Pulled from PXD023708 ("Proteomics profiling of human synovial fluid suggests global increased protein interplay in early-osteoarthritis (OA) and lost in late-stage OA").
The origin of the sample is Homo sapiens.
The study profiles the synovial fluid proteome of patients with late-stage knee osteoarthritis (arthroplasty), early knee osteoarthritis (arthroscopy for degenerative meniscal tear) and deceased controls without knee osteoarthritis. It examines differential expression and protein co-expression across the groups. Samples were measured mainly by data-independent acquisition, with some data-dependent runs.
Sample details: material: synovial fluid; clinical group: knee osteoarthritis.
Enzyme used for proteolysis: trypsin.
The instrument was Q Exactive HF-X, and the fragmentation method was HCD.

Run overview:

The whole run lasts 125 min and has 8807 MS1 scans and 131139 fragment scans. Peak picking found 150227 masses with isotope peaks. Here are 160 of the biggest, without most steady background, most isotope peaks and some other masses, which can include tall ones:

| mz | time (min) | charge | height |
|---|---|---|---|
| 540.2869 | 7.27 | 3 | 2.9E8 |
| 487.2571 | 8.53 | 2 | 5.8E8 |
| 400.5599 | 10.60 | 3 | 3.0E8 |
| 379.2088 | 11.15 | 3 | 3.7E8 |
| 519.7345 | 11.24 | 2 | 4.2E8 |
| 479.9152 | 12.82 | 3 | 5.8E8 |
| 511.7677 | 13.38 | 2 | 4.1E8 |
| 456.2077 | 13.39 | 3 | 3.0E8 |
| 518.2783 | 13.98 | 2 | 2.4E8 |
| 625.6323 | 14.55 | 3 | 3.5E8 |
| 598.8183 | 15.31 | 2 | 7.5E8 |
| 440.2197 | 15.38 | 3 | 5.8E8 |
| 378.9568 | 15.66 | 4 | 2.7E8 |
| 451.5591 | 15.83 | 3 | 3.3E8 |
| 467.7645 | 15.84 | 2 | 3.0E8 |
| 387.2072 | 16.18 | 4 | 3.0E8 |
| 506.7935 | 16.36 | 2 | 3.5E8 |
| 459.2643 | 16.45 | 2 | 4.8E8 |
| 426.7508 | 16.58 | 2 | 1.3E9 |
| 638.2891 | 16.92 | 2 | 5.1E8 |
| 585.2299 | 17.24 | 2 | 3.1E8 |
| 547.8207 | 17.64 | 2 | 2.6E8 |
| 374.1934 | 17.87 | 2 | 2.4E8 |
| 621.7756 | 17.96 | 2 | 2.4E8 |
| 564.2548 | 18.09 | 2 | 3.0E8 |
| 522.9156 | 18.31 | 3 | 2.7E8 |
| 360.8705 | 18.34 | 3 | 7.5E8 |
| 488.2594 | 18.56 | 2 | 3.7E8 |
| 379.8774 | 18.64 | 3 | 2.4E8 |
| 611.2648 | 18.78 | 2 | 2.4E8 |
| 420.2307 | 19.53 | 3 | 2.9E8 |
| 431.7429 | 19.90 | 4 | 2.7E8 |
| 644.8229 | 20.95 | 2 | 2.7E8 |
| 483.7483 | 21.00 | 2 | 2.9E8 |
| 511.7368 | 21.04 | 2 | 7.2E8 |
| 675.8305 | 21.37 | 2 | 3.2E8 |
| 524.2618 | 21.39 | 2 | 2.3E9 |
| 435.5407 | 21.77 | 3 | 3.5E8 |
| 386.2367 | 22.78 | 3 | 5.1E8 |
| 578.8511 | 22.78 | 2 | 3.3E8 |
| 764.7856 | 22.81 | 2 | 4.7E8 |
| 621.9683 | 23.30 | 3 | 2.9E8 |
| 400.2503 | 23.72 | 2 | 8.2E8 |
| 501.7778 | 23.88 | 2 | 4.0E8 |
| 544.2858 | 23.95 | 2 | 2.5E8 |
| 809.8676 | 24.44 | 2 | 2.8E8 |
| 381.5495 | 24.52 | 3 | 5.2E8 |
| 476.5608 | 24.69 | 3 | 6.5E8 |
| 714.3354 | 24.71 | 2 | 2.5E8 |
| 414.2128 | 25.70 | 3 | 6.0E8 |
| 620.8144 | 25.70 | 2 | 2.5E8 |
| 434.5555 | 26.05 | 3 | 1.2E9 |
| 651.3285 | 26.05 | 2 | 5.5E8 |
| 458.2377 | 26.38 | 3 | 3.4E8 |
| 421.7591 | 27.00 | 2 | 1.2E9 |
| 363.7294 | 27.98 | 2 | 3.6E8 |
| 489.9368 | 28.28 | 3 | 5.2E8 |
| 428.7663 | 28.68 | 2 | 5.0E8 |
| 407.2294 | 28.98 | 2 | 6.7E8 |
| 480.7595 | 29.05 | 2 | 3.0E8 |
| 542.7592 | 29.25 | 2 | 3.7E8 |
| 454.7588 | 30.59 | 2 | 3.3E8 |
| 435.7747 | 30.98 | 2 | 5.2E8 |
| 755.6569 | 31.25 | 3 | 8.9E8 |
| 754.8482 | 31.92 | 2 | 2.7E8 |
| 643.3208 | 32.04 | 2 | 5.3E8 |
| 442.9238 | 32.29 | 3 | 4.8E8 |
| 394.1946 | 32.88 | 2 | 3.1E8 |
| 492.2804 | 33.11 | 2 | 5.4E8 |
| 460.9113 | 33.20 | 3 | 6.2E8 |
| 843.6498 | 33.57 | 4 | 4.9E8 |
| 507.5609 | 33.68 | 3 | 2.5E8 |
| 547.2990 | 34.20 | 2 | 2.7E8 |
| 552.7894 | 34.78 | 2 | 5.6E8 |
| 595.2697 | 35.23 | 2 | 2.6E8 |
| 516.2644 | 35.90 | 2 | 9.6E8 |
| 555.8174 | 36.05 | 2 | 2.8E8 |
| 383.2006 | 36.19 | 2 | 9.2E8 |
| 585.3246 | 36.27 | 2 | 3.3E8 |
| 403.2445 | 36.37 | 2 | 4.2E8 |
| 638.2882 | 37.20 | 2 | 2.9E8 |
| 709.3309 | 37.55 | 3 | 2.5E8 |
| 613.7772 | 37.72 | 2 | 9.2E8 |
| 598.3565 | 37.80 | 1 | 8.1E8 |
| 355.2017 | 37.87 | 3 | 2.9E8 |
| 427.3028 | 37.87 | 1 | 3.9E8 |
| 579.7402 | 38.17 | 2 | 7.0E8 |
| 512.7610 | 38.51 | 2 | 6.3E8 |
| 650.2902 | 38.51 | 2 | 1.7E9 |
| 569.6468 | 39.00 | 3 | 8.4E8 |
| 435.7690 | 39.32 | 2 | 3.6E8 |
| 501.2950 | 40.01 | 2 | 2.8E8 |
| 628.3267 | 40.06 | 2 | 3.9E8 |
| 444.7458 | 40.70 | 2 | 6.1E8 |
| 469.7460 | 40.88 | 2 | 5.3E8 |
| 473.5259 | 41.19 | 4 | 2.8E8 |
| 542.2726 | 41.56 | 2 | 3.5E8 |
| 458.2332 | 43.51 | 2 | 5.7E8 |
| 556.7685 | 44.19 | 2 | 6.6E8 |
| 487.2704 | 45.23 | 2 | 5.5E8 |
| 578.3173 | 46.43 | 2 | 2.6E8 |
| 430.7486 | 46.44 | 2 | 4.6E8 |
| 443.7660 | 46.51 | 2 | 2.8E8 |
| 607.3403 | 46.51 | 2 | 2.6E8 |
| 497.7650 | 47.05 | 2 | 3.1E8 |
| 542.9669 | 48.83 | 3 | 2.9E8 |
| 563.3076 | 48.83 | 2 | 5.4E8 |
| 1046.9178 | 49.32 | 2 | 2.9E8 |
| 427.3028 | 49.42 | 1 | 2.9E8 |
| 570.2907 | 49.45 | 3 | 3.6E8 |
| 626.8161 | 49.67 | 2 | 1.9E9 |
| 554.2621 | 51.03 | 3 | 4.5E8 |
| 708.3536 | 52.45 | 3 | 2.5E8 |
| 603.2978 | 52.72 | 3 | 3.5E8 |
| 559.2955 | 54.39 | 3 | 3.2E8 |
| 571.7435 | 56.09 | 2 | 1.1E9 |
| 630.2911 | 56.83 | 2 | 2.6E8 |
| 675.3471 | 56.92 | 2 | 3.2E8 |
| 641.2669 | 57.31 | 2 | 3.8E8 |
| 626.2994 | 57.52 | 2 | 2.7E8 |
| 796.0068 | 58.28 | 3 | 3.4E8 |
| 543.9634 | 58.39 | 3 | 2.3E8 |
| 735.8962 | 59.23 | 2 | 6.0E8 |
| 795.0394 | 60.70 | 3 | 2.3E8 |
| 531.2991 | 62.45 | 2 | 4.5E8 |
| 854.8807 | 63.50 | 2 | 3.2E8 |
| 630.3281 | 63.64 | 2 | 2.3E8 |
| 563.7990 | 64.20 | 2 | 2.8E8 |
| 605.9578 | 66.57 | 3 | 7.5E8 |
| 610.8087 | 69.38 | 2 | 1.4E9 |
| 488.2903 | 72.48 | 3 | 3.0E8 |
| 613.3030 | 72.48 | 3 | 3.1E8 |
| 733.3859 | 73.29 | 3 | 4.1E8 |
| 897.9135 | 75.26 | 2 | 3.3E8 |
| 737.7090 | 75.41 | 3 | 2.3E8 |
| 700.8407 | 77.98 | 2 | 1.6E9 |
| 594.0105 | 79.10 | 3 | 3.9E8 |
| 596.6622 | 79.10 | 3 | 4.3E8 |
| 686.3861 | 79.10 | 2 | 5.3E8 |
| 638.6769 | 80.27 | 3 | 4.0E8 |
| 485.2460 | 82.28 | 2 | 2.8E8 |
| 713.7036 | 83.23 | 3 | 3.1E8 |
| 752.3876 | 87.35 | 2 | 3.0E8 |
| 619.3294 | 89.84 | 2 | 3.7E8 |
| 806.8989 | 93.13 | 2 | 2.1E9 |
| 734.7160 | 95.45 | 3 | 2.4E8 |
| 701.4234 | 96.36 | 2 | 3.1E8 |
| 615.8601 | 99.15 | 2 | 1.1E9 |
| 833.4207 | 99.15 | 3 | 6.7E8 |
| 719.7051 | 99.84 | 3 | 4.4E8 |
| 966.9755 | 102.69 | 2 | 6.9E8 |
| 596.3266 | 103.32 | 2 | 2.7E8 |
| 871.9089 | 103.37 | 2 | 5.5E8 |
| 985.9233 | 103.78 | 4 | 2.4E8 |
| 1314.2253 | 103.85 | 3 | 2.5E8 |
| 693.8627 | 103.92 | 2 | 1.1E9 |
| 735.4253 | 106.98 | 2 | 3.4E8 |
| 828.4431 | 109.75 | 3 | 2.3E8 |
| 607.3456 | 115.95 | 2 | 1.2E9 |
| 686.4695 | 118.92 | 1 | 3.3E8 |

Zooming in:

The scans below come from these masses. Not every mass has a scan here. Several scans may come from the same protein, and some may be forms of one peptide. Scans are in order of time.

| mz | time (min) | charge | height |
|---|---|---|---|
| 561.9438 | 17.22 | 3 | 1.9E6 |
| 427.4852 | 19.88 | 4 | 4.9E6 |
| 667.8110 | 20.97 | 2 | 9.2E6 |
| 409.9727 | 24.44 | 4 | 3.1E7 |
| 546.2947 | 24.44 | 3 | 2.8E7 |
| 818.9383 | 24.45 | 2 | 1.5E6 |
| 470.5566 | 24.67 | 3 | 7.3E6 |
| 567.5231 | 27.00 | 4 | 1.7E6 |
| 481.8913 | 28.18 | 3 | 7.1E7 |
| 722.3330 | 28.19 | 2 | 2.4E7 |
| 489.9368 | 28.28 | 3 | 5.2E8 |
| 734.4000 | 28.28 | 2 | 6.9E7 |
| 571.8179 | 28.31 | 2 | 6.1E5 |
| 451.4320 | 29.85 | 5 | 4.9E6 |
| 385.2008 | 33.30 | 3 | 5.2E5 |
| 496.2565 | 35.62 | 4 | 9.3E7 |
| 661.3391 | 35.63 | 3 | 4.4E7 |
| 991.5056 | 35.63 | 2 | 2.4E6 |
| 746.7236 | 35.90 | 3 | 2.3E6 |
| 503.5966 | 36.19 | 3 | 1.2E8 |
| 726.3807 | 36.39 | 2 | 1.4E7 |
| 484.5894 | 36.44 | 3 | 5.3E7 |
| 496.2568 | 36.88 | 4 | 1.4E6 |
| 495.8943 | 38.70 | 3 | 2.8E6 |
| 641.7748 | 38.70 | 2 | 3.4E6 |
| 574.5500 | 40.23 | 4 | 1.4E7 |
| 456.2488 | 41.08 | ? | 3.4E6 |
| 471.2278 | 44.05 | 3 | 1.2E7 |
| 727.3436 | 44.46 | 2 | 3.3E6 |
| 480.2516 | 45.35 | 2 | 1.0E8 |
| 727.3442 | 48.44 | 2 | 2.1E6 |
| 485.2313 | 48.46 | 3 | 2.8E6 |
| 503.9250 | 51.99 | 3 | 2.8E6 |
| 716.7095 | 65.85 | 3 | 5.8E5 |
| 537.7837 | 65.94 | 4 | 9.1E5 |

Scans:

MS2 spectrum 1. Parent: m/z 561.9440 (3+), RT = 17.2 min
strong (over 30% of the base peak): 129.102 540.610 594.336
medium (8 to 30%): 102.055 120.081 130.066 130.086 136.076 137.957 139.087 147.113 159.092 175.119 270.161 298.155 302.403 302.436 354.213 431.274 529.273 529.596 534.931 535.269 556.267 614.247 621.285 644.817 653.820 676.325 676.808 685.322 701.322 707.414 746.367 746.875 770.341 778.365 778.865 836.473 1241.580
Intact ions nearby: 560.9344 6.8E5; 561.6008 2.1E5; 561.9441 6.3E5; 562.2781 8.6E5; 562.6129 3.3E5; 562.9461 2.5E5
Peaks accounted for: {"147.113": "y1", "431.274": "y3", "594.336": "y4", "707.414": "y5", "354.213": "y5++", "836.473": "y6", "1241.580": "y9", "621.285": "y9++", "685.322": "y10++", "778.365": "y11++", "701.322": "b5", "129.102": "y1-H2O", "130.086": "y1-NH3", "676.325": "y10-H2O++", "676.808": "y10-NH3++", "746.367": "y11-CH4SO++", "298.155": "b2-NH3", "540.610": "precursor-CH4SO+++", "556.267": "precursor-NH3+++", "102.055": "Imm-E", "136.076": "Imm-Y", "159.092": "Imm-W", "746.875": "y11-CH4SO++ iso1", "778.865": "y11++ iso1"}
What it could be:
  KWQEEM(+15.99)ELYRQK	0.99

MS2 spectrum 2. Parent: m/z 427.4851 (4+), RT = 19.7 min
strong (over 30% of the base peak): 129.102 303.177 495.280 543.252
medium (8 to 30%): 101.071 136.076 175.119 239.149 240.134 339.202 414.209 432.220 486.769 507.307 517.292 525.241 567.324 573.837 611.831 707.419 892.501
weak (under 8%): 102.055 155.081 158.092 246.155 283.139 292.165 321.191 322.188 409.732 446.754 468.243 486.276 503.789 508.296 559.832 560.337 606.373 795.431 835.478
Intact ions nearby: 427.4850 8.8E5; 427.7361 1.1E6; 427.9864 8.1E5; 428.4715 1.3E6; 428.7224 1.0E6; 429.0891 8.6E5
Peaks accounted for: {"175.119": "y1", "246.155": "y2", "303.177": "y3", "432.220": "y4", "543.252": "y5", "611.831": "y11++", "158.092": "y1-NH3", "414.209": "y4-H2O", "525.241": "y5-H2O", "239.149": "b2-H2O", "240.134": "b2-NH3", "339.202": "b3-NH3", "468.243": "b4-NH3", "517.292": "b9-H2O++", "573.837": "b10-H2O++", "101.071": "a1", "567.324": "int PLRAE", "102.055": "Imm-E"}
What it could be:
  QKVEPLRAELQ(-17.03)EGAR	0.40
  none of these	0.60

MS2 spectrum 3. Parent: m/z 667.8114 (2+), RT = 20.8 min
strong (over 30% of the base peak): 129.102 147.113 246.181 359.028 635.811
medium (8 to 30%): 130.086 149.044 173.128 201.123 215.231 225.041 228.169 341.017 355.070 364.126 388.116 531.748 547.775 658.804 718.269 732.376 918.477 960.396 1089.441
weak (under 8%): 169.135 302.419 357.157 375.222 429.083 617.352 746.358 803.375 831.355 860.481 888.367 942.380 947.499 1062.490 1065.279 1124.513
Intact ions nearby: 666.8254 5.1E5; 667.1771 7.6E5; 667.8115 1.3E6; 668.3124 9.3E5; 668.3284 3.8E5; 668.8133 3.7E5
Peaks accounted for: {"147.113": "y1", "246.181": "y2", "375.222": "y3", "617.352": "y5", "732.376": "y6", "860.481": "y7", "947.499": "y8", "547.775": "y9++", "388.116": "b3", "718.269": "b6", "831.355": "b7", "960.396": "b8", "1089.441": "b9", "129.102": "y1-H2O", "130.086": "y1-NH3", "228.169": "y2-H2O", "942.380": "b8-H2O", "1124.513": "b10-CH4SO", "635.811": "precursor-CH4SO++", "658.804": "precursor-H2O++"}
What it could be:
  (-17.03)-QEM(+15.99)SKDLEEVK	0.99

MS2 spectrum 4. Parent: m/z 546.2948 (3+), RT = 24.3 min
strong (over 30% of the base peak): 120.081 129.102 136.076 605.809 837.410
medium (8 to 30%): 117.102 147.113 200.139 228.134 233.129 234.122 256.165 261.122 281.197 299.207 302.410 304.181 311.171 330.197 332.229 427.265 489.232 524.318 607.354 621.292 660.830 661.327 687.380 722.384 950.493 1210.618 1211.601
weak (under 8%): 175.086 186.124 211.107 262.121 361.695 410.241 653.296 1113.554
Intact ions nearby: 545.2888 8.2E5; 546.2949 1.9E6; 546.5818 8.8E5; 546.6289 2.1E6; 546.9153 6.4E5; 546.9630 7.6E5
Peaks accounted for: {"147.113": "y1", "332.229": "y2", "607.354": "y4", "304.181": "y4++", "722.384": "y5", "361.695": "y5++", "837.410": "y6", "950.493": "y7", "1113.554": "y8", "1210.618": "y9", "605.809": "y9++", "200.139": "b2", "299.207": "b3", "427.265": "b4", "524.318": "b5", "687.380": "b6", "129.102": "y1-H2O", "660.830": "y10-H2O++", "661.327": "y10-NH3++", "281.197": "b3-H2O", "410.241": "b4-NH3", "228.134": "int VQ", "233.129": "int PY-CO", "261.122": "int PY", "489.232": "int PYLD", "120.081": "Imm-F", "136.076": "Imm-Y"}
What it could be:
  AKVQPYLDDFQK(+57.02)K	0.90

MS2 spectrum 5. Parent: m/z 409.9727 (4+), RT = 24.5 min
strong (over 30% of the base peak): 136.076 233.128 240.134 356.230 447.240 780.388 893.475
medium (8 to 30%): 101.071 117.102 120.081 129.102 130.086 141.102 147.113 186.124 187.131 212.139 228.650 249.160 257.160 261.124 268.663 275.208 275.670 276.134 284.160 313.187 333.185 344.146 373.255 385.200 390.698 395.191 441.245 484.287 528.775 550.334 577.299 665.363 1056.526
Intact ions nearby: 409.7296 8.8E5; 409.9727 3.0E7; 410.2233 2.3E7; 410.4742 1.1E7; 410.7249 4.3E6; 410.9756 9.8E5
Peaks accounted for: {"147.113": "y1", "275.208": "y2", "550.334": "y4", "275.670": "y4++", "665.363": "y5", "333.185": "y5++", "780.388": "y6", "390.698": "y6++", "893.475": "y7", "447.240": "y7++", "1056.526": "y8", "528.775": "y8++", "577.299": "y9++", "385.200": "y9+++", "257.160": "b2", "356.230": "b3", "484.287": "b4", "129.102": "y1-H2O", "130.086": "y1-NH3", "240.134": "b2-NH3", "120.081": "b2-H2O++", "233.128": "int PY-CO", "261.124": "int PY", "276.134": "int FQ", "344.146": "int LDD", "101.071": "Imm-Q", "136.076": "Imm-Y"}
What it could be:
  AK(+57.02)VQPYLDDFQKK	0.65
  (+57.02)-AKVQPYLDDFQKK	0.10
  none of these	0.25
Same sequence; the site is what is uncertain.

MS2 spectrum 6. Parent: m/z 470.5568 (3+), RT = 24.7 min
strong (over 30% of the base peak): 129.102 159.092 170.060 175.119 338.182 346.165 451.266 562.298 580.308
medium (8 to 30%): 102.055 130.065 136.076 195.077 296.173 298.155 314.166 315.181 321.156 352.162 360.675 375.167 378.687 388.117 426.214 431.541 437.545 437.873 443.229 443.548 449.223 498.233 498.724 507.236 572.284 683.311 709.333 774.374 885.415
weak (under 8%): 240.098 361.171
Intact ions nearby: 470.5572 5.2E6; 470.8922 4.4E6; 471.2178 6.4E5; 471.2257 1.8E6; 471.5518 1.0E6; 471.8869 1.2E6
Peaks accounted for: {"175.119": "y1", "338.182": "y2", "451.266": "y3", "580.308": "y4", "315.181": "b2", "572.284": "b4", "683.311": "b5", "321.156": "y2-NH3", "562.298": "y4-H2O", "709.333": "y5-H2O", "774.374": "y6-CH4SO", "298.155": "b2-NH3", "426.214": "b3-NH3", "449.223": "precursor-CH4SO+++", "388.117": "int EE(-18.01)M(+15.99)", "102.055": "Imm-E", "136.076": "Imm-Y", "159.092": "Imm-W"}
What it could be:
  KWQEE(-18.01)M(+15.99)ELYR	0.70
  KWQEEM(+15.99)E(-18.01)LYR	0.15
  KWQE(-18.01)EM(+15.99)ELYR	0.05
Same sequence; the site is what is uncertain.

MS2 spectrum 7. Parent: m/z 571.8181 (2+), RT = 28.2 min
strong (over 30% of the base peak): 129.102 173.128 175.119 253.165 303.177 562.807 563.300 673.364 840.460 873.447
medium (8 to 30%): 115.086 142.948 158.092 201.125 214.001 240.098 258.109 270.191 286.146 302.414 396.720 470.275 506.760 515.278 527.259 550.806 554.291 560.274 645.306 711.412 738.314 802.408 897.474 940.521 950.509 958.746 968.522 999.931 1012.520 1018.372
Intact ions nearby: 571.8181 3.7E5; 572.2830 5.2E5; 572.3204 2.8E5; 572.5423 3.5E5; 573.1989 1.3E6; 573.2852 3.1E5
Peaks accounted for: {"175.119": "y1", "303.177": "y3", "560.274": "y5", "673.364": "y6", "802.408": "y7", "873.447": "y8", "515.278": "y9++", "270.191": "b2", "470.275": "b4", "711.412": "b6", "840.460": "b7", "897.474": "b8", "968.522": "b9", "158.092": "y1-NH3", "286.146": "y3-NH3", "1012.520": "y9-NH3", "506.760": "y9-NH3++", "253.165": "b2-NH3", "950.509": "b9-H2O", "940.521": "a9", "562.807": "precursor-H2O++", "563.300": "precursor-NH3++", "240.098": "int QE-H2O", "258.109": "int QE"}
What it could be:
  LRAELQEGAR	0.99

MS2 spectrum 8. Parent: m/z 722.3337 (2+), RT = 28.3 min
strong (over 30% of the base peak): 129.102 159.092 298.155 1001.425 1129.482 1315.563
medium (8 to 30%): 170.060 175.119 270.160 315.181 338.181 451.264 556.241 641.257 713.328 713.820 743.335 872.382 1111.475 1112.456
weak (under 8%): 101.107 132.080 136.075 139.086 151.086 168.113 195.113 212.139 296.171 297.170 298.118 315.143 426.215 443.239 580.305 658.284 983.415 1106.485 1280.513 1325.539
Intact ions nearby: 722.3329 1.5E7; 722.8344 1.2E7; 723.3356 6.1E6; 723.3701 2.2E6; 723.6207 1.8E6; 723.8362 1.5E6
Peaks accounted for: {"175.119": "y1", "338.181": "y2", "451.264": "y3", "580.305": "y4", "743.335": "y5", "872.382": "y6", "1001.425": "y7", "1129.482": "y8", "1315.563": "y9", "658.284": "y9++", "315.181": "b2", "443.239": "b3", "1106.485": "b8", "983.415": "y7-H2O", "1111.475": "y8-H2O", "1112.456": "y8-NH3", "556.241": "y8-H2O++", "297.170": "b2-H2O", "298.155": "b2-NH3", "426.215": "b3-NH3", "101.107": "a1", "713.328": "precursor-H2O++", "713.820": "precursor-NH3++", "315.143": "int WQ", "136.075": "Imm-Y", "159.092": "Imm-W"}
What it could be:
  KWQEEM(+31.99)ELYR	0.90

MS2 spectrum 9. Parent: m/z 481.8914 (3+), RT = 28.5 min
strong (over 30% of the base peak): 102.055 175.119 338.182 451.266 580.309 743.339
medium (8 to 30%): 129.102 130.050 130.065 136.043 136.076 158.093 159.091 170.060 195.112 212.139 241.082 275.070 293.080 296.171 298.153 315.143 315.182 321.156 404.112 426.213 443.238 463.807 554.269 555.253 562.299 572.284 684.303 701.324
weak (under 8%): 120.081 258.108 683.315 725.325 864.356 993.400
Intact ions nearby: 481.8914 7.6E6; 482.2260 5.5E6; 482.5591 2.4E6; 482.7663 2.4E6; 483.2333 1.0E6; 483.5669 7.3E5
Same neutral mass as scan 8, at another charge and at about the same time. The peaks in common include that scan's b2, b3, y1, y2, y3, y4 and y5.
Peaks accounted for: {"175.119": "y1", "338.182": "y2", "451.266": "y3", "580.309": "y4", "743.339": "y5", "315.182": "b2", "158.093": "b2++", "443.238": "b3", "572.284": "b4", "701.324": "b5", "864.356": "b6", "993.400": "b7", "321.156": "y2-NH3", "562.299": "y4-H2O", "725.325": "y5-H2O", "298.153": "b2-NH3", "426.213": "b3-NH3", "554.269": "b4-H2O", "555.253": "b4-NH3", "683.315": "b5-H2O", "684.303": "b5-NH3", "258.108": "int QE", "275.070": "int EM(+31.99)-H2O", "293.080": "int EM(+31.99)", "315.143": "int WQ", "102.055": "Imm-E", "136.076": "Imm-Y", "159.091": "Imm-W"}
What it could be:
  KWQEEM(+31.99)ELYR	0.90

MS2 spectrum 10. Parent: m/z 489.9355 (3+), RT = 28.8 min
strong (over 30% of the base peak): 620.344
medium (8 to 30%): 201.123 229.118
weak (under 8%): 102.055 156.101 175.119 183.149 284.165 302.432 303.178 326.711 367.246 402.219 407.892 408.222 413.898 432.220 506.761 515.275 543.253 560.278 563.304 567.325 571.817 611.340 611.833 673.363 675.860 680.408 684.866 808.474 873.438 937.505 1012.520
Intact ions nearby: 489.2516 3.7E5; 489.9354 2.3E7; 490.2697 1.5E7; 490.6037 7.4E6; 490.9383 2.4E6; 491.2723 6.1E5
Relative to scan 7, the neutral mass is about 325.16 Da heavier. The peaks in common include that scan's y1, y3, y5, y6, y8 and y9++.
Peaks accounted for: {"175.119": "y1", "303.178": "y3", "432.220": "y4", "560.278": "y5", "673.363": "y6", "873.438": "y8", "515.275": "y9++", "571.817": "y10++", "620.344": "y11++", "413.898": "y11+++", "684.866": "y12++", "229.118": "b2", "543.253": "y5-NH3", "1012.520": "y9-NH3", "506.761": "y9-NH3++", "563.304": "y10-NH3++", "611.340": "y11-H2O++", "675.860": "y12-H2O++", "201.123": "a2", "367.246": "int PLR", "567.325": "int PLRAE", "680.408": "int PLRAEL", "102.055": "Imm-E"}
What it could be:
  VEPLRAELQEGAR	0.99

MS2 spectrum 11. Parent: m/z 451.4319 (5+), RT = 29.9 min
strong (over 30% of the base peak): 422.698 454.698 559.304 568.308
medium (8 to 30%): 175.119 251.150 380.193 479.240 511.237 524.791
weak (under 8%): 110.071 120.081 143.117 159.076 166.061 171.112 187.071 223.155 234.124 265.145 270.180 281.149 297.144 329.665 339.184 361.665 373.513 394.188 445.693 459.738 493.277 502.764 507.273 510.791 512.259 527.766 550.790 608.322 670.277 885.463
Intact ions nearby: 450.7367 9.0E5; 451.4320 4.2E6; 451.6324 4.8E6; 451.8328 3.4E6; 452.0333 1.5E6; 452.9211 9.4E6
Peaks accounted for: {"175.119": "y1", "297.144": "y4++", "361.665": "y5++", "454.698": "y7++", "511.237": "y8++", "373.513": "y9+++", "251.150": "b2", "380.193": "b3", "493.277": "b4", "524.791": "b8++", "568.308": "b9++", "265.145": "y4-CH4SO++", "329.665": "y5-CH4SO++", "422.698": "y7-CH4SO++", "445.693": "y7-H2O++", "479.240": "y8-CH4SO++", "459.738": "b7-NH3++", "559.304": "b9-H2O++", "608.322": "b10-NH3++", "223.155": "a2", "143.117": "int LG-CO", "159.076": "int GE-CO", "171.112": "int LG", "187.071": "int GE", "110.071": "Imm-H"}
What it could be:
  LHELQEK(+57.02)LSPLGEEM(+15.99)RDR	0.65
  LHELQE(+57.02)KLSPLGEEM(+15.99)RDR	0.05
  none of these	0.30
Same sequence; the site is what is uncertain.

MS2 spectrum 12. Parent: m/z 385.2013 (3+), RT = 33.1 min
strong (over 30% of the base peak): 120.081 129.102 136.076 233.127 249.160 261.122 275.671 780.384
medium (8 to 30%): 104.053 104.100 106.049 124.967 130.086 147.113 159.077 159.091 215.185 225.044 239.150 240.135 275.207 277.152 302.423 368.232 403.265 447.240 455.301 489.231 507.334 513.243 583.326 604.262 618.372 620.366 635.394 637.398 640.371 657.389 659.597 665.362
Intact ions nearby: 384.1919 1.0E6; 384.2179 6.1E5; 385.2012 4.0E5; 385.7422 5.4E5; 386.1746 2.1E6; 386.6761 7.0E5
Peaks accounted for: {"147.113": "y1", "275.207": "y2", "403.265": "y3", "275.671": "y4++", "665.362": "y5", "780.384": "y6", "447.240": "y7++", "261.122": "b2", "489.231": "b4", "604.262": "b5", "129.102": "y1-H2O", "130.086": "y1-NH3", "233.127": "a2", "249.160": "int YL-CO", "277.152": "int YL", "120.081": "Imm-F", "136.076": "Imm-Y"}
What it could be:
  PYLDDFQKK	0.99

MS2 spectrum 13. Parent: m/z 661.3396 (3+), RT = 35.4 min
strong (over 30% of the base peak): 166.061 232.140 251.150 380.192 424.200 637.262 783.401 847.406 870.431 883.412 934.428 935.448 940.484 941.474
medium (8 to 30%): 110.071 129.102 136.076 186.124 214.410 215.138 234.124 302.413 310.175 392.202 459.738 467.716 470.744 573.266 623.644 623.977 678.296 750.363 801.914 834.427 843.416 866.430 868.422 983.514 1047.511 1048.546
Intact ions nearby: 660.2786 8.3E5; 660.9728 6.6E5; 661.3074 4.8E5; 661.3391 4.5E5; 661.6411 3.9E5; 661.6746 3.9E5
Peaks accounted for: {"637.262": "y5", "847.406": "y7", "424.200": "y7++", "934.428": "y8", "467.716": "y8++", "1047.511": "y9", "801.914": "y13++", "866.430": "y14++", "623.644": "y15+++", "251.150": "b2", "380.192": "b3", "573.266": "y5-CH4SO", "783.401": "y7-CH4SO", "392.202": "y7-CH4SO++", "870.431": "y8-CH4SO", "983.514": "y9-CH4SO", "834.427": "y14-CH4SO++", "459.738": "b7-NH3++", "110.071": "Imm-H", "623.977": "y15+++ iso1"}
What it could be:
  LHELQEK(+57.02)LSPLGEEM(+15.99)R	0.35
  none of these	0.65

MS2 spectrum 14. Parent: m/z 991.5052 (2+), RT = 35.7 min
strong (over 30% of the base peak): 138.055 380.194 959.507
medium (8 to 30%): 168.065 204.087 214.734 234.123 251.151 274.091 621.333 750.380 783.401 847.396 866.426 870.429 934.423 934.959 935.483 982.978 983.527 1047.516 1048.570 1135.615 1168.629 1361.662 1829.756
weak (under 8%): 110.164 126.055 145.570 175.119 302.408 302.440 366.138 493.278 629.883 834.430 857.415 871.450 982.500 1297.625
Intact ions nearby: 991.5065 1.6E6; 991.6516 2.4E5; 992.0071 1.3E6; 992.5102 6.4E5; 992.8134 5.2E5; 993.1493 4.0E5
Peaks accounted for: {"175.119": "y1", "847.396": "y7", "934.423": "y8", "1047.516": "y9", "1361.662": "y11", "866.426": "y14++", "934.959": "y15++", "251.151": "b2", "380.194": "b3", "493.278": "b4", "621.333": "b5", "750.380": "b6", "935.483": "b7", "1048.570": "b8", "1135.615": "b9", "783.401": "y7-CH4SO", "870.429": "y8-CH4SO", "1168.629": "y10-CH4SO", "834.430": "y14-CH4SO++", "857.415": "y14-H2O++", "959.507": "precursor-CH4SO++", "982.500": "precursor-H2O++", "982.978": "precursor-NH3++"}
What it could be:
  LHELQEK(+57.02)LSPLGEEM(+15.99)R	0.70
  none of these	0.30

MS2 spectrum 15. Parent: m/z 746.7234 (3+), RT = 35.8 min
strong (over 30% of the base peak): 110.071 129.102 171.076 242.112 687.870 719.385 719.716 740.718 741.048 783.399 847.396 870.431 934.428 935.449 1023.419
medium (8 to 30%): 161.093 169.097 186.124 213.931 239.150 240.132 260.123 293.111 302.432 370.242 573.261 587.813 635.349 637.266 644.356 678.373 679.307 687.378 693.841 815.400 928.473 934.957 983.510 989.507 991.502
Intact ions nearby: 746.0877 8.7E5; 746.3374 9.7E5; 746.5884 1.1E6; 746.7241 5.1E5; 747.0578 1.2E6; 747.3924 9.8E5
Peaks accounted for: {"637.266": "y5", "847.396": "y7", "934.428": "y8", "934.957": "y15++", "991.502": "y16++", "370.242": "b3", "573.261": "y5-CH4SO", "783.399": "y7-CH4SO", "870.431": "y8-CH4SO", "983.510": "y9-CH4SO", "239.150": "b2-H2O", "240.132": "b2-NH3", "989.507": "b8-NH3", "587.813": "b9-NH3++", "644.356": "b10-NH3++", "687.378": "b11-H2O++", "687.870": "b11-NH3++", "740.718": "precursor-H2O+++", "741.048": "precursor-NH3+++", "110.071": "Imm-H"}
What it could be:
  QKLHELQEK(+57.02)LSPLGEEM(+15.99)R	0.30
  QKLH(+57.02)ELQEKLSPLGEEM(+15.99)R	0.05
  none of these	0.65
Same sequence; the site is what is uncertain.

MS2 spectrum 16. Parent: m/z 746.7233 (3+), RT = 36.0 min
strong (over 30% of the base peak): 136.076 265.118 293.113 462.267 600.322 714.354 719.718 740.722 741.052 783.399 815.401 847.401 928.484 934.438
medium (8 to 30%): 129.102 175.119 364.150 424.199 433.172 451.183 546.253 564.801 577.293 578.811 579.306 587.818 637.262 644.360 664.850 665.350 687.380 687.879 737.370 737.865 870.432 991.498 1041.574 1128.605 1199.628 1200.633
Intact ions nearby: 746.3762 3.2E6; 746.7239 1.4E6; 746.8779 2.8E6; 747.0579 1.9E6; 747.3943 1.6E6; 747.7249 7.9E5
Peaks accounted for: {"175.119": "y1", "637.262": "y5", "847.401": "y7", "424.199": "y7++", "934.438": "y8", "991.498": "y16++", "783.399": "y7-CH4SO", "870.432": "y8-CH4SO", "587.818": "b9-NH3++", "644.360": "b10-NH3++", "687.380": "b11-H2O++", "687.879": "b11-NH3++", "740.722": "precursor-H2O+++", "741.052": "precursor-NH3+++"}
What it could be:
  QKLHELQEK(+57.02)LSPLGEEM(+15.99)R	0.15
  QKLH(+57.02)ELQEKLSPLGEEM(+15.99)R	0.10
  QK(+57.02)LHELQEKLSPLGEEM(+15.99)R	0.05
  none of these	0.70
Same sequence; the site is what is uncertain.

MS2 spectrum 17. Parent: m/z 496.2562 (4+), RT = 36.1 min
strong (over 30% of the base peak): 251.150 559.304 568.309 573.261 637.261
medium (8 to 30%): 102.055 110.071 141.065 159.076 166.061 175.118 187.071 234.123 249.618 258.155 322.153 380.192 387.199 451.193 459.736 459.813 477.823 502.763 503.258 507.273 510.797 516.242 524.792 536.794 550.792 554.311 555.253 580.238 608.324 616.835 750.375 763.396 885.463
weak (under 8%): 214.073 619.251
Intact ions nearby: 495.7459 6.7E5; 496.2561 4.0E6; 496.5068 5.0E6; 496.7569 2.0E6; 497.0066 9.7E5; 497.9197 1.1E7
Peaks accounted for: {"175.118": "y1", "322.153": "y2", "451.193": "y3", "580.238": "y4", "637.261": "y5", "251.150": "b2", "380.192": "b3", "750.375": "b6", "524.792": "b8++", "568.309": "b9++", "616.835": "b10++", "258.155": "y2-CH4SO", "387.199": "y3-CH4SO", "516.242": "y4-CH4SO", "573.261": "y5-CH4SO", "619.251": "y5-H2O", "459.736": "b7-NH3++", "559.304": "b9-H2O++", "608.324": "b10-NH3++", "159.076": "int GE-CO", "187.071": "int GE", "102.055": "Imm-E", "110.071": "Imm-H"}
What it could be:
  LHELQEK(+57.02)LSPLGEEM(+15.99)R	0.70
  none of these	0.30

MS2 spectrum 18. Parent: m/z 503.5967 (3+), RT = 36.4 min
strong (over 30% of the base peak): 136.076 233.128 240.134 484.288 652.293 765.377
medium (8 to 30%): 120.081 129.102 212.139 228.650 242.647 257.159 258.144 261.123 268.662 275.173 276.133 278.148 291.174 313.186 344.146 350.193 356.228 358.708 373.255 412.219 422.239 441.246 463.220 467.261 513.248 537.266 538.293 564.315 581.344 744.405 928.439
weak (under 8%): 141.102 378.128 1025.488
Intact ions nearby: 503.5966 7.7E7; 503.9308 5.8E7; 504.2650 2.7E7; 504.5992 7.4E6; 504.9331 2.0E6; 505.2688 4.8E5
Peaks accounted for: {"275.173": "y2", "422.239": "y3", "537.266": "y4", "652.293": "y5", "765.377": "y6", "928.439": "y7", "1025.488": "y8", "513.248": "y8++", "257.159": "b2", "356.228": "b3", "484.288": "b4", "242.647": "b4++", "581.344": "b5", "291.174": "b5++", "744.405": "b6", "129.102": "y1-H2O", "258.144": "y2-NH3", "240.134": "b2-NH3", "120.081": "b2-H2O++", "467.261": "b4-NH3", "564.315": "b5-NH3", "233.128": "int PY-CO", "261.123": "int PY", "276.133": "int FQ", "344.146": "int LDD", "378.128": "int DDF", "136.076": "Imm-Y"}
What it could be:
  AK(+57.02)VQPYLDDFQK	0.55
  (+57.02)-AKVQPYLDDFQK	0.20
  none of these	0.25
Same sequence; the site is what is uncertain.

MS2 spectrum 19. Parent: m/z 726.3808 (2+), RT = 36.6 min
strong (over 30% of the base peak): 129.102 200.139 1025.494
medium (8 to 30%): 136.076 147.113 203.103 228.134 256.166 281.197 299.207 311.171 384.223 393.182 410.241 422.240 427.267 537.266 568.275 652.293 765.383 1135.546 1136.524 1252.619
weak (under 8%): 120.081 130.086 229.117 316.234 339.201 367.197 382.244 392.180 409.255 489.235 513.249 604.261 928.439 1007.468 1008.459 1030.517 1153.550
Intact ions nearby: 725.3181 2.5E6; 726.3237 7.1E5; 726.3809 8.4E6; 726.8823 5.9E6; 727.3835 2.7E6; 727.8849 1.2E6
Compared with scan 4, the neutral mass is about 185.12 Da lighter. Shared peaks include scan 4's b2, b3, b4 and y1. Moved by the same mass: that scan's y4 to 422.240 (y3 here), y5 to 537.266 (y4 here), y6 to 652.293 (y5 here), y7 to 765.383 (y6 here), y8 to 928.439 (y7 here).
Peaks accounted for: {"147.113": "y1", "422.240": "y3", "537.266": "y4", "652.293": "y5", "765.383": "y6", "928.439": "y7", "1025.494": "y8", "513.249": "y8++", "1153.550": "y9", "1252.619": "y10", "200.139": "b2", "299.207": "b3", "427.267": "b4", "1030.517": "b9", "129.102": "y1-H2O", "130.086": "y1-NH3", "1008.459": "y8-NH3", "1135.546": "y9-H2O", "1136.524": "y9-NH3", "568.275": "y9-H2O++", "281.197": "b3-H2O", "409.255": "b4-H2O", "410.241": "b4-NH3", "228.134": "int VQ", "229.117": "int LD", "392.180": "int YLD", "489.235": "int PYLD", "604.261": "int PYLDD", "120.081": "Imm-F", "136.076": "Imm-Y"}
What it could be:
  AKVQPYLDDFQK	0.99

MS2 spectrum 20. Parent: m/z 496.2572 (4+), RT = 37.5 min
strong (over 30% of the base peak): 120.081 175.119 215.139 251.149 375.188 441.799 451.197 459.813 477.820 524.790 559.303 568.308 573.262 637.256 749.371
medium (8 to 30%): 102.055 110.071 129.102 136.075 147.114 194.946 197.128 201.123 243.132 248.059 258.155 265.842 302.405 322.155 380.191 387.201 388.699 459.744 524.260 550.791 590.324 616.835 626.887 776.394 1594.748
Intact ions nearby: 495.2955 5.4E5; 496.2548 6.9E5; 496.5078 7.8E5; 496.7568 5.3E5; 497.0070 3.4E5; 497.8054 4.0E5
Peaks accounted for: {"175.119": "y1", "322.155": "y2", "451.197": "y3", "637.256": "y5", "524.260": "y9++", "251.149": "b2", "380.191": "b3", "524.790": "b8++", "568.308": "b9++", "616.835": "b10++", "258.155": "y2-CH4SO", "387.201": "y3-CH4SO", "573.262": "y5-CH4SO", "459.744": "b7-NH3++", "559.303": "b9-H2O++", "102.055": "Imm-E", "110.071": "Imm-H"}
What it could be:
  LHELQEK(+57.02)LSPLGEEM(+15.99)R	0.65
  LHELQE(+57.02)KLSPLGEEM(+15.99)R	0.05
  none of these	0.30
Same sequence; the site is what is uncertain.

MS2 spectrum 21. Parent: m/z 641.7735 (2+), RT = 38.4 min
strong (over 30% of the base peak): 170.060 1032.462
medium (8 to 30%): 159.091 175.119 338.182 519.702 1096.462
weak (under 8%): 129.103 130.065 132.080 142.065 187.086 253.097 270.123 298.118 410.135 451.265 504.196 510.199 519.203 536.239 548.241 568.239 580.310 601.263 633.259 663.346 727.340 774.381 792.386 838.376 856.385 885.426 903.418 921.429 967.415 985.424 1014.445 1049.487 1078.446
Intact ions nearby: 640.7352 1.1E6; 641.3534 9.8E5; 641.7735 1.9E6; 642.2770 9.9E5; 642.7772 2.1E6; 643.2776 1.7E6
Against scan 9, the neutral mass is about 161.12 Da lighter. Recurring here: scan 9's y1, y2, y3 and y4.
Peaks accounted for: {"175.119": "y1", "338.182": "y2", "451.265": "y3", "580.310": "y4", "727.340": "y5", "856.385": "y6", "985.424": "y7", "1096.462": "y8", "298.118": "b2", "663.346": "y5-CH4SO", "792.386": "y6-CH4SO", "838.376": "y6-H2O", "921.429": "y7-CH4SO", "967.415": "y7-H2O", "1032.462": "y8-CH4SO", "1078.446": "y8-H2O", "410.135": "b3-NH3", "270.123": "a2", "633.259": "precursor-NH3++", "159.091": "Imm-W"}
What it could be:
  WQ(-17.03)EEM(+15.99)ELYR	0.75
  none of these	0.25

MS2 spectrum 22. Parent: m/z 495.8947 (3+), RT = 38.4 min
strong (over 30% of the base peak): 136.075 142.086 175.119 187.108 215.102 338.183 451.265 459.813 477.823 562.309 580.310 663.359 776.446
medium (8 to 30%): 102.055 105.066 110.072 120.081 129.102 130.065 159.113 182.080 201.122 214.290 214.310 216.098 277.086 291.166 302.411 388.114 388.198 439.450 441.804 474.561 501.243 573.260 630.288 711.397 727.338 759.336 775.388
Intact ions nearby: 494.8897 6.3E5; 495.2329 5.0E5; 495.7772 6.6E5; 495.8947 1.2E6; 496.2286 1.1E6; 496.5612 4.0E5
Compared with scan 8, the neutral mass is about 42.01 Da heavier. Recurring here: that scan's y1, y2, y3 and y4.
Peaks accounted for: {"175.119": "y1", "338.183": "y2", "451.265": "y3", "580.310": "y4", "727.338": "y5", "501.243": "b3", "630.288": "b4", "759.336": "b5", "159.113": "a1", "474.561": "precursor-CH4SO+++", "102.055": "Imm-E", "136.075": "Imm-Y"}
What it could be:
  K(+58.01)WQEEM(+15.99)ELYR	0.75
  none of these	0.25

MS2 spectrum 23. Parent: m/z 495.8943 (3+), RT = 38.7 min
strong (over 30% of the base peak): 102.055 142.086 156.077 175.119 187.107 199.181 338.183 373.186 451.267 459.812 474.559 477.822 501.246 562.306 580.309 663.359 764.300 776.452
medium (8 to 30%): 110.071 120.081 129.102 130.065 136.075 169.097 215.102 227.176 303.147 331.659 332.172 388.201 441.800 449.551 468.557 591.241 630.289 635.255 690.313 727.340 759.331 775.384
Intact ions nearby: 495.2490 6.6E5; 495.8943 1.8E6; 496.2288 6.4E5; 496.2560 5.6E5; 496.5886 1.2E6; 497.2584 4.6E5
Against scan 8, the neutral mass is about 42.01 Da heavier. The peaks in common include that scan's y1, y2, y3 and y4.
Peaks accounted for: {"175.119": "y1", "338.183": "y2", "451.267": "y3", "580.309": "y4", "727.340": "y5", "373.186": "b2", "501.246": "b3", "630.289": "b4", "759.331": "b5", "474.559": "precursor-CH4SO+++", "102.055": "Imm-E", "136.075": "Imm-Y"}
What it could be:
  K(+58.01)WQEEM(+15.99)ELYR	0.75
  none of these	0.25

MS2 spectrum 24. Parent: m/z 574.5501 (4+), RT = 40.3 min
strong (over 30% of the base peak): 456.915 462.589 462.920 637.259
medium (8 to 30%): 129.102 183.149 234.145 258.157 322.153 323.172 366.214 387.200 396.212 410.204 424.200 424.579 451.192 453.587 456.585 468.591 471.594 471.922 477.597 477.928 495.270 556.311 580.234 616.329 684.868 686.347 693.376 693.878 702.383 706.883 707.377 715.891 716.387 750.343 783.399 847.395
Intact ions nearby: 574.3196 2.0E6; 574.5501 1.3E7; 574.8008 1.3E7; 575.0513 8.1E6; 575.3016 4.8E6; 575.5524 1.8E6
Peaks accounted for: {"322.153": "y2", "451.192": "y3", "580.234": "y4", "637.259": "y5", "750.343": "y6", "847.395": "y7", "424.200": "y7++", "258.157": "y2-CH4SO", "387.200": "y3-CH4SO", "686.347": "y6-CH4SO", "783.399": "y7-CH4SO", "366.214": "b6-H2O++", "715.891": "b11-H2O++", "716.387": "b11-H2O++ iso1"}
What it could be:
  QKLHELQEK(+114.03)LSPLGEEM(+15.99)R	0.25
  QK(+114.03)LHELQEKLSPLGEEM(+15.99)R	0.10
  none of these	0.65
Same sequence; the site is what is uncertain.

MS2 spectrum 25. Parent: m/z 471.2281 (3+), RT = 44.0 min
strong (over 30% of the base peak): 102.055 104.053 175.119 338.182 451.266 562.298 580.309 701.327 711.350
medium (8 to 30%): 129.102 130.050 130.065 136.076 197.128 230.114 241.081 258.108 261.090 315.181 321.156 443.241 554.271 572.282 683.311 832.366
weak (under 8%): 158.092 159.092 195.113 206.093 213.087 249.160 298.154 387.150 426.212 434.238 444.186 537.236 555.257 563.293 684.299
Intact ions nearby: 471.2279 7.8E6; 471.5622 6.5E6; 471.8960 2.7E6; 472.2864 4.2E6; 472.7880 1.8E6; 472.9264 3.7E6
Relative to scan 9, the neutral mass is about 31.99 Da lighter. Recurring here: that scan's b2++, b3, b4, b5, y1, y2, y3 and y4. Shifted by that mass: scan 9's b6 to 832.366, y5 to 711.350.
Peaks accounted for: {"175.119": "y1", "338.182": "y2", "451.266": "y3", "580.309": "y4", "711.350": "y5", "315.181": "b2", "158.092": "b2++", "443.241": "b3", "572.282": "b4", "701.327": "b5", "832.366": "b6", "321.156": "y2-NH3", "434.238": "y3-NH3", "562.298": "y4-H2O", "298.154": "b2-NH3", "426.212": "b3-NH3", "554.271": "b4-H2O", "555.257": "b4-NH3", "683.311": "b5-H2O", "684.299": "b5-NH3", "230.114": "int QE-CO", "258.108": "int QE", "261.090": "int EM", "387.150": "int QEE", "444.186": "int WQE", "537.236": "int MELY", "102.055": "Imm-E", "104.053": "Imm-M", "136.076": "Imm-Y", "159.092": "Imm-W"}
What it could be:
  KWQEEMELYR	0.99

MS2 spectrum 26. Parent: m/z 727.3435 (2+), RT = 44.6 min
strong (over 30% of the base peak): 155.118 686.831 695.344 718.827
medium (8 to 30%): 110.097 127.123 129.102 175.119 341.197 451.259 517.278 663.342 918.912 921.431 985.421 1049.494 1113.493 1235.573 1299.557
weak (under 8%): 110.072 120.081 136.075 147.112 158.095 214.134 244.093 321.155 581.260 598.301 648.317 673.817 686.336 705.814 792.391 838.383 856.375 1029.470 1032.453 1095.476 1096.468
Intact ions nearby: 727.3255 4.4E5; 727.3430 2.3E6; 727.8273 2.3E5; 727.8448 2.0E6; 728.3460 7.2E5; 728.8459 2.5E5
Peaks accounted for: {"175.119": "y1", "451.259": "y3", "856.375": "y6", "985.421": "y7", "1113.493": "y8", "1299.557": "y9", "155.118": "b1", "341.197": "b2", "598.301": "b4", "158.095": "y1-NH3", "321.155": "y2-NH3", "663.342": "y5-CH4SO", "792.391": "y6-CH4SO", "838.383": "y6-H2O", "921.431": "y7-CH4SO", "1049.494": "y8-CH4SO", "1095.476": "y8-H2O", "1096.468": "y8-NH3", "1235.573": "y9-CH4SO", "127.123": "a1", "695.344": "precursor-CH4SO++", "718.827": "precursor-NH3++", "136.075": "Imm-Y"}
What it could be:
  (+26.02)-KWQEEM(+15.99)ELYR	0.90

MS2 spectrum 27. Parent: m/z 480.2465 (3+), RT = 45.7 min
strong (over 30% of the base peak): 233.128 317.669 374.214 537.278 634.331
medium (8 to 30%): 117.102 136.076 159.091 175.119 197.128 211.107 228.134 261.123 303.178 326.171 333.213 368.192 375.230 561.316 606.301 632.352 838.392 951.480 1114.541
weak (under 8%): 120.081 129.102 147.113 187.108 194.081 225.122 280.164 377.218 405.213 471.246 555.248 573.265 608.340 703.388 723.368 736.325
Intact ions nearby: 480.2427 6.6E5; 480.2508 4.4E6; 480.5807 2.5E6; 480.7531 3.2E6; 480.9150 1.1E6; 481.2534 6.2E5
Peaks accounted for: {"147.113": "y1", "333.213": "y2", "608.340": "y4", "723.368": "y5", "838.392": "y6", "951.480": "y7", "1114.541": "y8", "606.301": "y9++", "228.134": "b2", "129.102": "y1-H2O", "211.107": "b2-NH3", "120.081": "Imm-F", "136.076": "Imm-Y"}
What it could be:
  VQPYLDDFQK(+58.01)K	0.75
  none of these	0.25

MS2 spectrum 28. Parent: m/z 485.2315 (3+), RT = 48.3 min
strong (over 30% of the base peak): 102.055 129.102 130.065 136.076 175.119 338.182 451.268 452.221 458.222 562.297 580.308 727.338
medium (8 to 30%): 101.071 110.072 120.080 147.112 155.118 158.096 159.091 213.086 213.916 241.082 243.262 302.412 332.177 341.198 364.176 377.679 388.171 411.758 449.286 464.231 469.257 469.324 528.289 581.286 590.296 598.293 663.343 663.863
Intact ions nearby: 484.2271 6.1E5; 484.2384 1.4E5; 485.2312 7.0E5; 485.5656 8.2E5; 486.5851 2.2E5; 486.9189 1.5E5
Same neutral mass as scan 26, in a different charge state, but 4 min later. The peaks in common include scan 26's b1, b2, b4, y1 and y3.
Peaks accounted for: {"175.119": "y1", "338.182": "y2", "451.268": "y3", "580.308": "y4", "155.118": "b1", "341.198": "b2", "469.257": "b3", "598.293": "b4", "727.338": "b5", "364.176": "b5++", "562.297": "y4-H2O", "663.343": "y5-CH4SO", "452.221": "b3-NH3", "101.071": "Imm-Q", "102.055": "Imm-E", "136.076": "Imm-Y", "159.091": "Imm-W"}
What it could be:
  (+26.02)-KWQEEM(+15.99)ELYR	0.85
  none of these	0.15

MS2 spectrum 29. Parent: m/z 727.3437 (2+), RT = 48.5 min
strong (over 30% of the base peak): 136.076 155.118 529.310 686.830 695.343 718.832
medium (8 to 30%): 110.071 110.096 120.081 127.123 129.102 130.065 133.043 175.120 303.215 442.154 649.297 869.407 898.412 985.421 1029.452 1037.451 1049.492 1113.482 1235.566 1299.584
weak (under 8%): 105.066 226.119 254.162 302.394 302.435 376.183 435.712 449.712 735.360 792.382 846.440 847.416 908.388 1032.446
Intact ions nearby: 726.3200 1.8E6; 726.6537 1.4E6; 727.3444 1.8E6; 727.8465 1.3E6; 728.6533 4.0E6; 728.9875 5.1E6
Peaks accounted for: {"175.120": "y1", "985.421": "y7", "1113.482": "y8", "1299.584": "y9", "155.118": "b1", "1049.492": "y8-CH4SO", "1235.566": "y9-CH4SO", "127.123": "a1", "695.343": "precursor-CH4SO++", "718.832": "precursor-NH3++", "136.076": "Imm-Y"}
What it could be:
  (+26.02)-KWQEEM(+15.99)ELYR	0.35
  none of these	0.65

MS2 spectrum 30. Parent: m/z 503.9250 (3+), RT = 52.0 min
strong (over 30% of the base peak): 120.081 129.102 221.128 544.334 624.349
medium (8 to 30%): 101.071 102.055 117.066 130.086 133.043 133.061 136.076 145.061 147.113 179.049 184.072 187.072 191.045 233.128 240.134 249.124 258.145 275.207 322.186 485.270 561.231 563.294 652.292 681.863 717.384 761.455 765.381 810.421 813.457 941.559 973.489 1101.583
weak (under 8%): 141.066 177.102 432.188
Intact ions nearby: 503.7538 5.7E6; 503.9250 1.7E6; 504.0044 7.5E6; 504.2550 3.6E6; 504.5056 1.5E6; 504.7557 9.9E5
Against scan 19, this peptide measures about 58.01 Da heavier. Shared peaks include that scan's y1, y5 and y6. Moved by the same mass: that scan's b2 to 258.145, b4 to 485.270.
Peaks accounted for: {"147.113": "y1", "652.292": "y5", "765.381": "y6", "258.145": "b2", "485.270": "b4", "973.489": "b8", "129.102": "y1-H2O", "130.086": "y1-NH3", "240.134": "b2-H2O", "101.071": "Imm-Q", "120.081": "Imm-F", "136.076": "Imm-Y"}
What it could be:
  AK(+58.01)VQPYLDDFQK	0.70
  none of these	0.30

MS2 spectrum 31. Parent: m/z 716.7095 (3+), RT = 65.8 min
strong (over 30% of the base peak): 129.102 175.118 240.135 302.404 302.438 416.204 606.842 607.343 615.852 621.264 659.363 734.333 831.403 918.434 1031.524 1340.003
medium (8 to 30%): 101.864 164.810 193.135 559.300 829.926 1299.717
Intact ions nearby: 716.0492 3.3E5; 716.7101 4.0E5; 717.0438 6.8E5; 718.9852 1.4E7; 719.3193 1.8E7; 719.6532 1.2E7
Peaks accounted for: {"175.118": "y1", "621.264": "y5", "831.403": "y7", "416.204": "y7++", "918.434": "y8", "1031.524": "y9", "829.926": "y14++", "240.135": "b2", "559.300": "b9++", "615.852": "b10++", "659.363": "b11++", "606.842": "b10-H2O++", "607.343": "b10-NH3++", "1299.717": "b11-H2O"}
What it could be:
  (-17.03)-QKLHELQEKLSPLGEEMR	0.90

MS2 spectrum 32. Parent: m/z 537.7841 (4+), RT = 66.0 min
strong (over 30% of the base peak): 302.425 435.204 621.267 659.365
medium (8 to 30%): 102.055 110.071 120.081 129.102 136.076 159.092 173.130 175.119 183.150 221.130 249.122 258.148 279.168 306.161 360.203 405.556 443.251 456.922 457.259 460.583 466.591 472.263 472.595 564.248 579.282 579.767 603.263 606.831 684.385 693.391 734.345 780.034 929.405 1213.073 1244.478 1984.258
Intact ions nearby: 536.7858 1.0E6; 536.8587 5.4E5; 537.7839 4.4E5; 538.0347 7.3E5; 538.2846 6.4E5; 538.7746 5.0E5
Same neutral mass as scan 31, at another charge and at about the same time. Shared peaks include that scan's b11++, y1 and y5.
Peaks accounted for: {"175.119": "y1", "306.161": "y2", "435.204": "y3", "564.248": "y4", "621.267": "y5", "734.345": "y6", "659.365": "b11++", "472.263": "b12+++", "603.263": "y5-H2O", "258.148": "int EK", "102.055": "Imm-E", "110.071": "Imm-H", "472.595": "b12+++ iso1"}
What it could be:
  (-17.03)-QKLHELQEKLSPLGEEMR	0.90

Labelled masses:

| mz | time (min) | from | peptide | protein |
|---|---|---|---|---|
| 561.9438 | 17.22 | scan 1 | KWQEEM(+15.99)ELYRQK | APOA1 |
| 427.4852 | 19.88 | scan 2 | QKVEPLRAELQ(-17.03)EGAR (only a guess) | APOA1, if the peptide is right |
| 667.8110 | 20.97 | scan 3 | (-17.03)-QEM(+15.99)SKDLEEVK | APOA1 |
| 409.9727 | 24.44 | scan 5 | AK(+57.02)VQPYLDDFQKK (uncertain) | APOA1, if the peptide is right |
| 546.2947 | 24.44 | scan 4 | AKVQPYLDDFQK(+57.02)K | APOA1 |
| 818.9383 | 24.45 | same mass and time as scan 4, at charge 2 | AKVQPYLDDFQK(+57.02)K | APOA1 |
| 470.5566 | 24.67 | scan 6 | KWQEE(-18.01)M(+15.99)ELYR (site uncertain) | APOA1 |
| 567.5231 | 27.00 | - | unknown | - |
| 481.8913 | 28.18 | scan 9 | KWQEEM(+31.99)ELYR | APOA1 |
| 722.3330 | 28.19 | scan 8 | KWQEEM(+31.99)ELYR | APOA1 |
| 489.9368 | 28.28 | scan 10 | VEPLRAELQEGAR | APOA1 |
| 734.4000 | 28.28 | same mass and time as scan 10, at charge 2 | VEPLRAELQEGAR | APOA1 |
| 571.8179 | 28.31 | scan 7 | LRAELQEGAR | APOA1 |
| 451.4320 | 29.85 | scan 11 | LHELQEK(+57.02)LSPLGEEM(+15.99)RDR (uncertain) | APOA1, if the peptide is right |
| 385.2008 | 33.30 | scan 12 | PYLDDFQKK | APOA1 |
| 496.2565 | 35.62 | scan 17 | LHELQEK(+57.02)LSPLGEEM(+15.99)R (uncertain) | APOA1, if the peptide is right |
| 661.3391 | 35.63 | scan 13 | LHELQEK(+57.02)LSPLGEEM(+15.99)R (only a guess) | APOA1, if the peptide is right |
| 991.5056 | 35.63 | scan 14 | LHELQEK(+57.02)LSPLGEEM(+15.99)R (uncertain) | APOA1, if the peptide is right |
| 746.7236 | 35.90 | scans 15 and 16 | QKLHELQEK(+57.02)LSPLGEEM(+15.99)R (only a guess) | APOA1, if the peptide is right |
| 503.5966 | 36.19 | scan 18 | AK(+57.02)VQPYLDDFQK (uncertain) | APOA1, if the peptide is right |
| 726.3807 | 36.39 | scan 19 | AKVQPYLDDFQK | APOA1 |
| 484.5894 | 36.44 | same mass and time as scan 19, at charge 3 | AKVQPYLDDFQK | APOA1 |
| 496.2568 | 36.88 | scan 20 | LHELQEK(+57.02)LSPLGEEM(+15.99)R (uncertain) | APOA1, if the peptide is right |
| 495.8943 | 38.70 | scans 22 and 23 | K(+58.01)WQEEM(+15.99)ELYR (uncertain) | APOA1, if the peptide is right |
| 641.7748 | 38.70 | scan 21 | WQ(-17.03)EEM(+15.99)ELYR (uncertain) | APOA1, if the peptide is right |
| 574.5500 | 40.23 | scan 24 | QKLHELQEK(+114.03)LSPLGEEM(+15.99)R (only a guess) | APOA1, if the peptide is right |
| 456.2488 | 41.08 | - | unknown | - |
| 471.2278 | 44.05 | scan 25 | KWQEEMELYR | APOA1 |
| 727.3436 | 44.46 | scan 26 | (+26.02)-KWQEEM(+15.99)ELYR | APOA1 |
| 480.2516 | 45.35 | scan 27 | VQPYLDDFQK(+58.01)K (uncertain) | APOA1, if the peptide is right |
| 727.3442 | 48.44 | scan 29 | (+26.02)-KWQEEM(+15.99)ELYR (only a guess) | APOA1, if the peptide is right |
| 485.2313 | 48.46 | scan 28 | (+26.02)-KWQEEM(+15.99)ELYR | APOA1 |
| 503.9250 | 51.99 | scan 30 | AK(+58.01)VQPYLDDFQK (uncertain) | APOA1, if the peptide is right |
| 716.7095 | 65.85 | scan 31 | (-17.03)-QKLHELQEKLSPLGEEMR | APOA1 |
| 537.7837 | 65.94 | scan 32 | (-17.03)-QKLHELQEKLSPLGEEMR | APOA1 |

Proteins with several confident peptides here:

- Scans 1, 3, 4, 6, 7, 8, 9, 10, 12, 19, 25, 26, 28, 31 and 32: 9 peptides of Apolipoprotein A-I (APOA1, P02647). These scans cover residues 108-173 of its 267 residues. Scans 2, 5, 11, 13, 14, 15, 16, 17, 18, 20, 21, 22, 23, 24, 27, 29 and 30 may belong here too.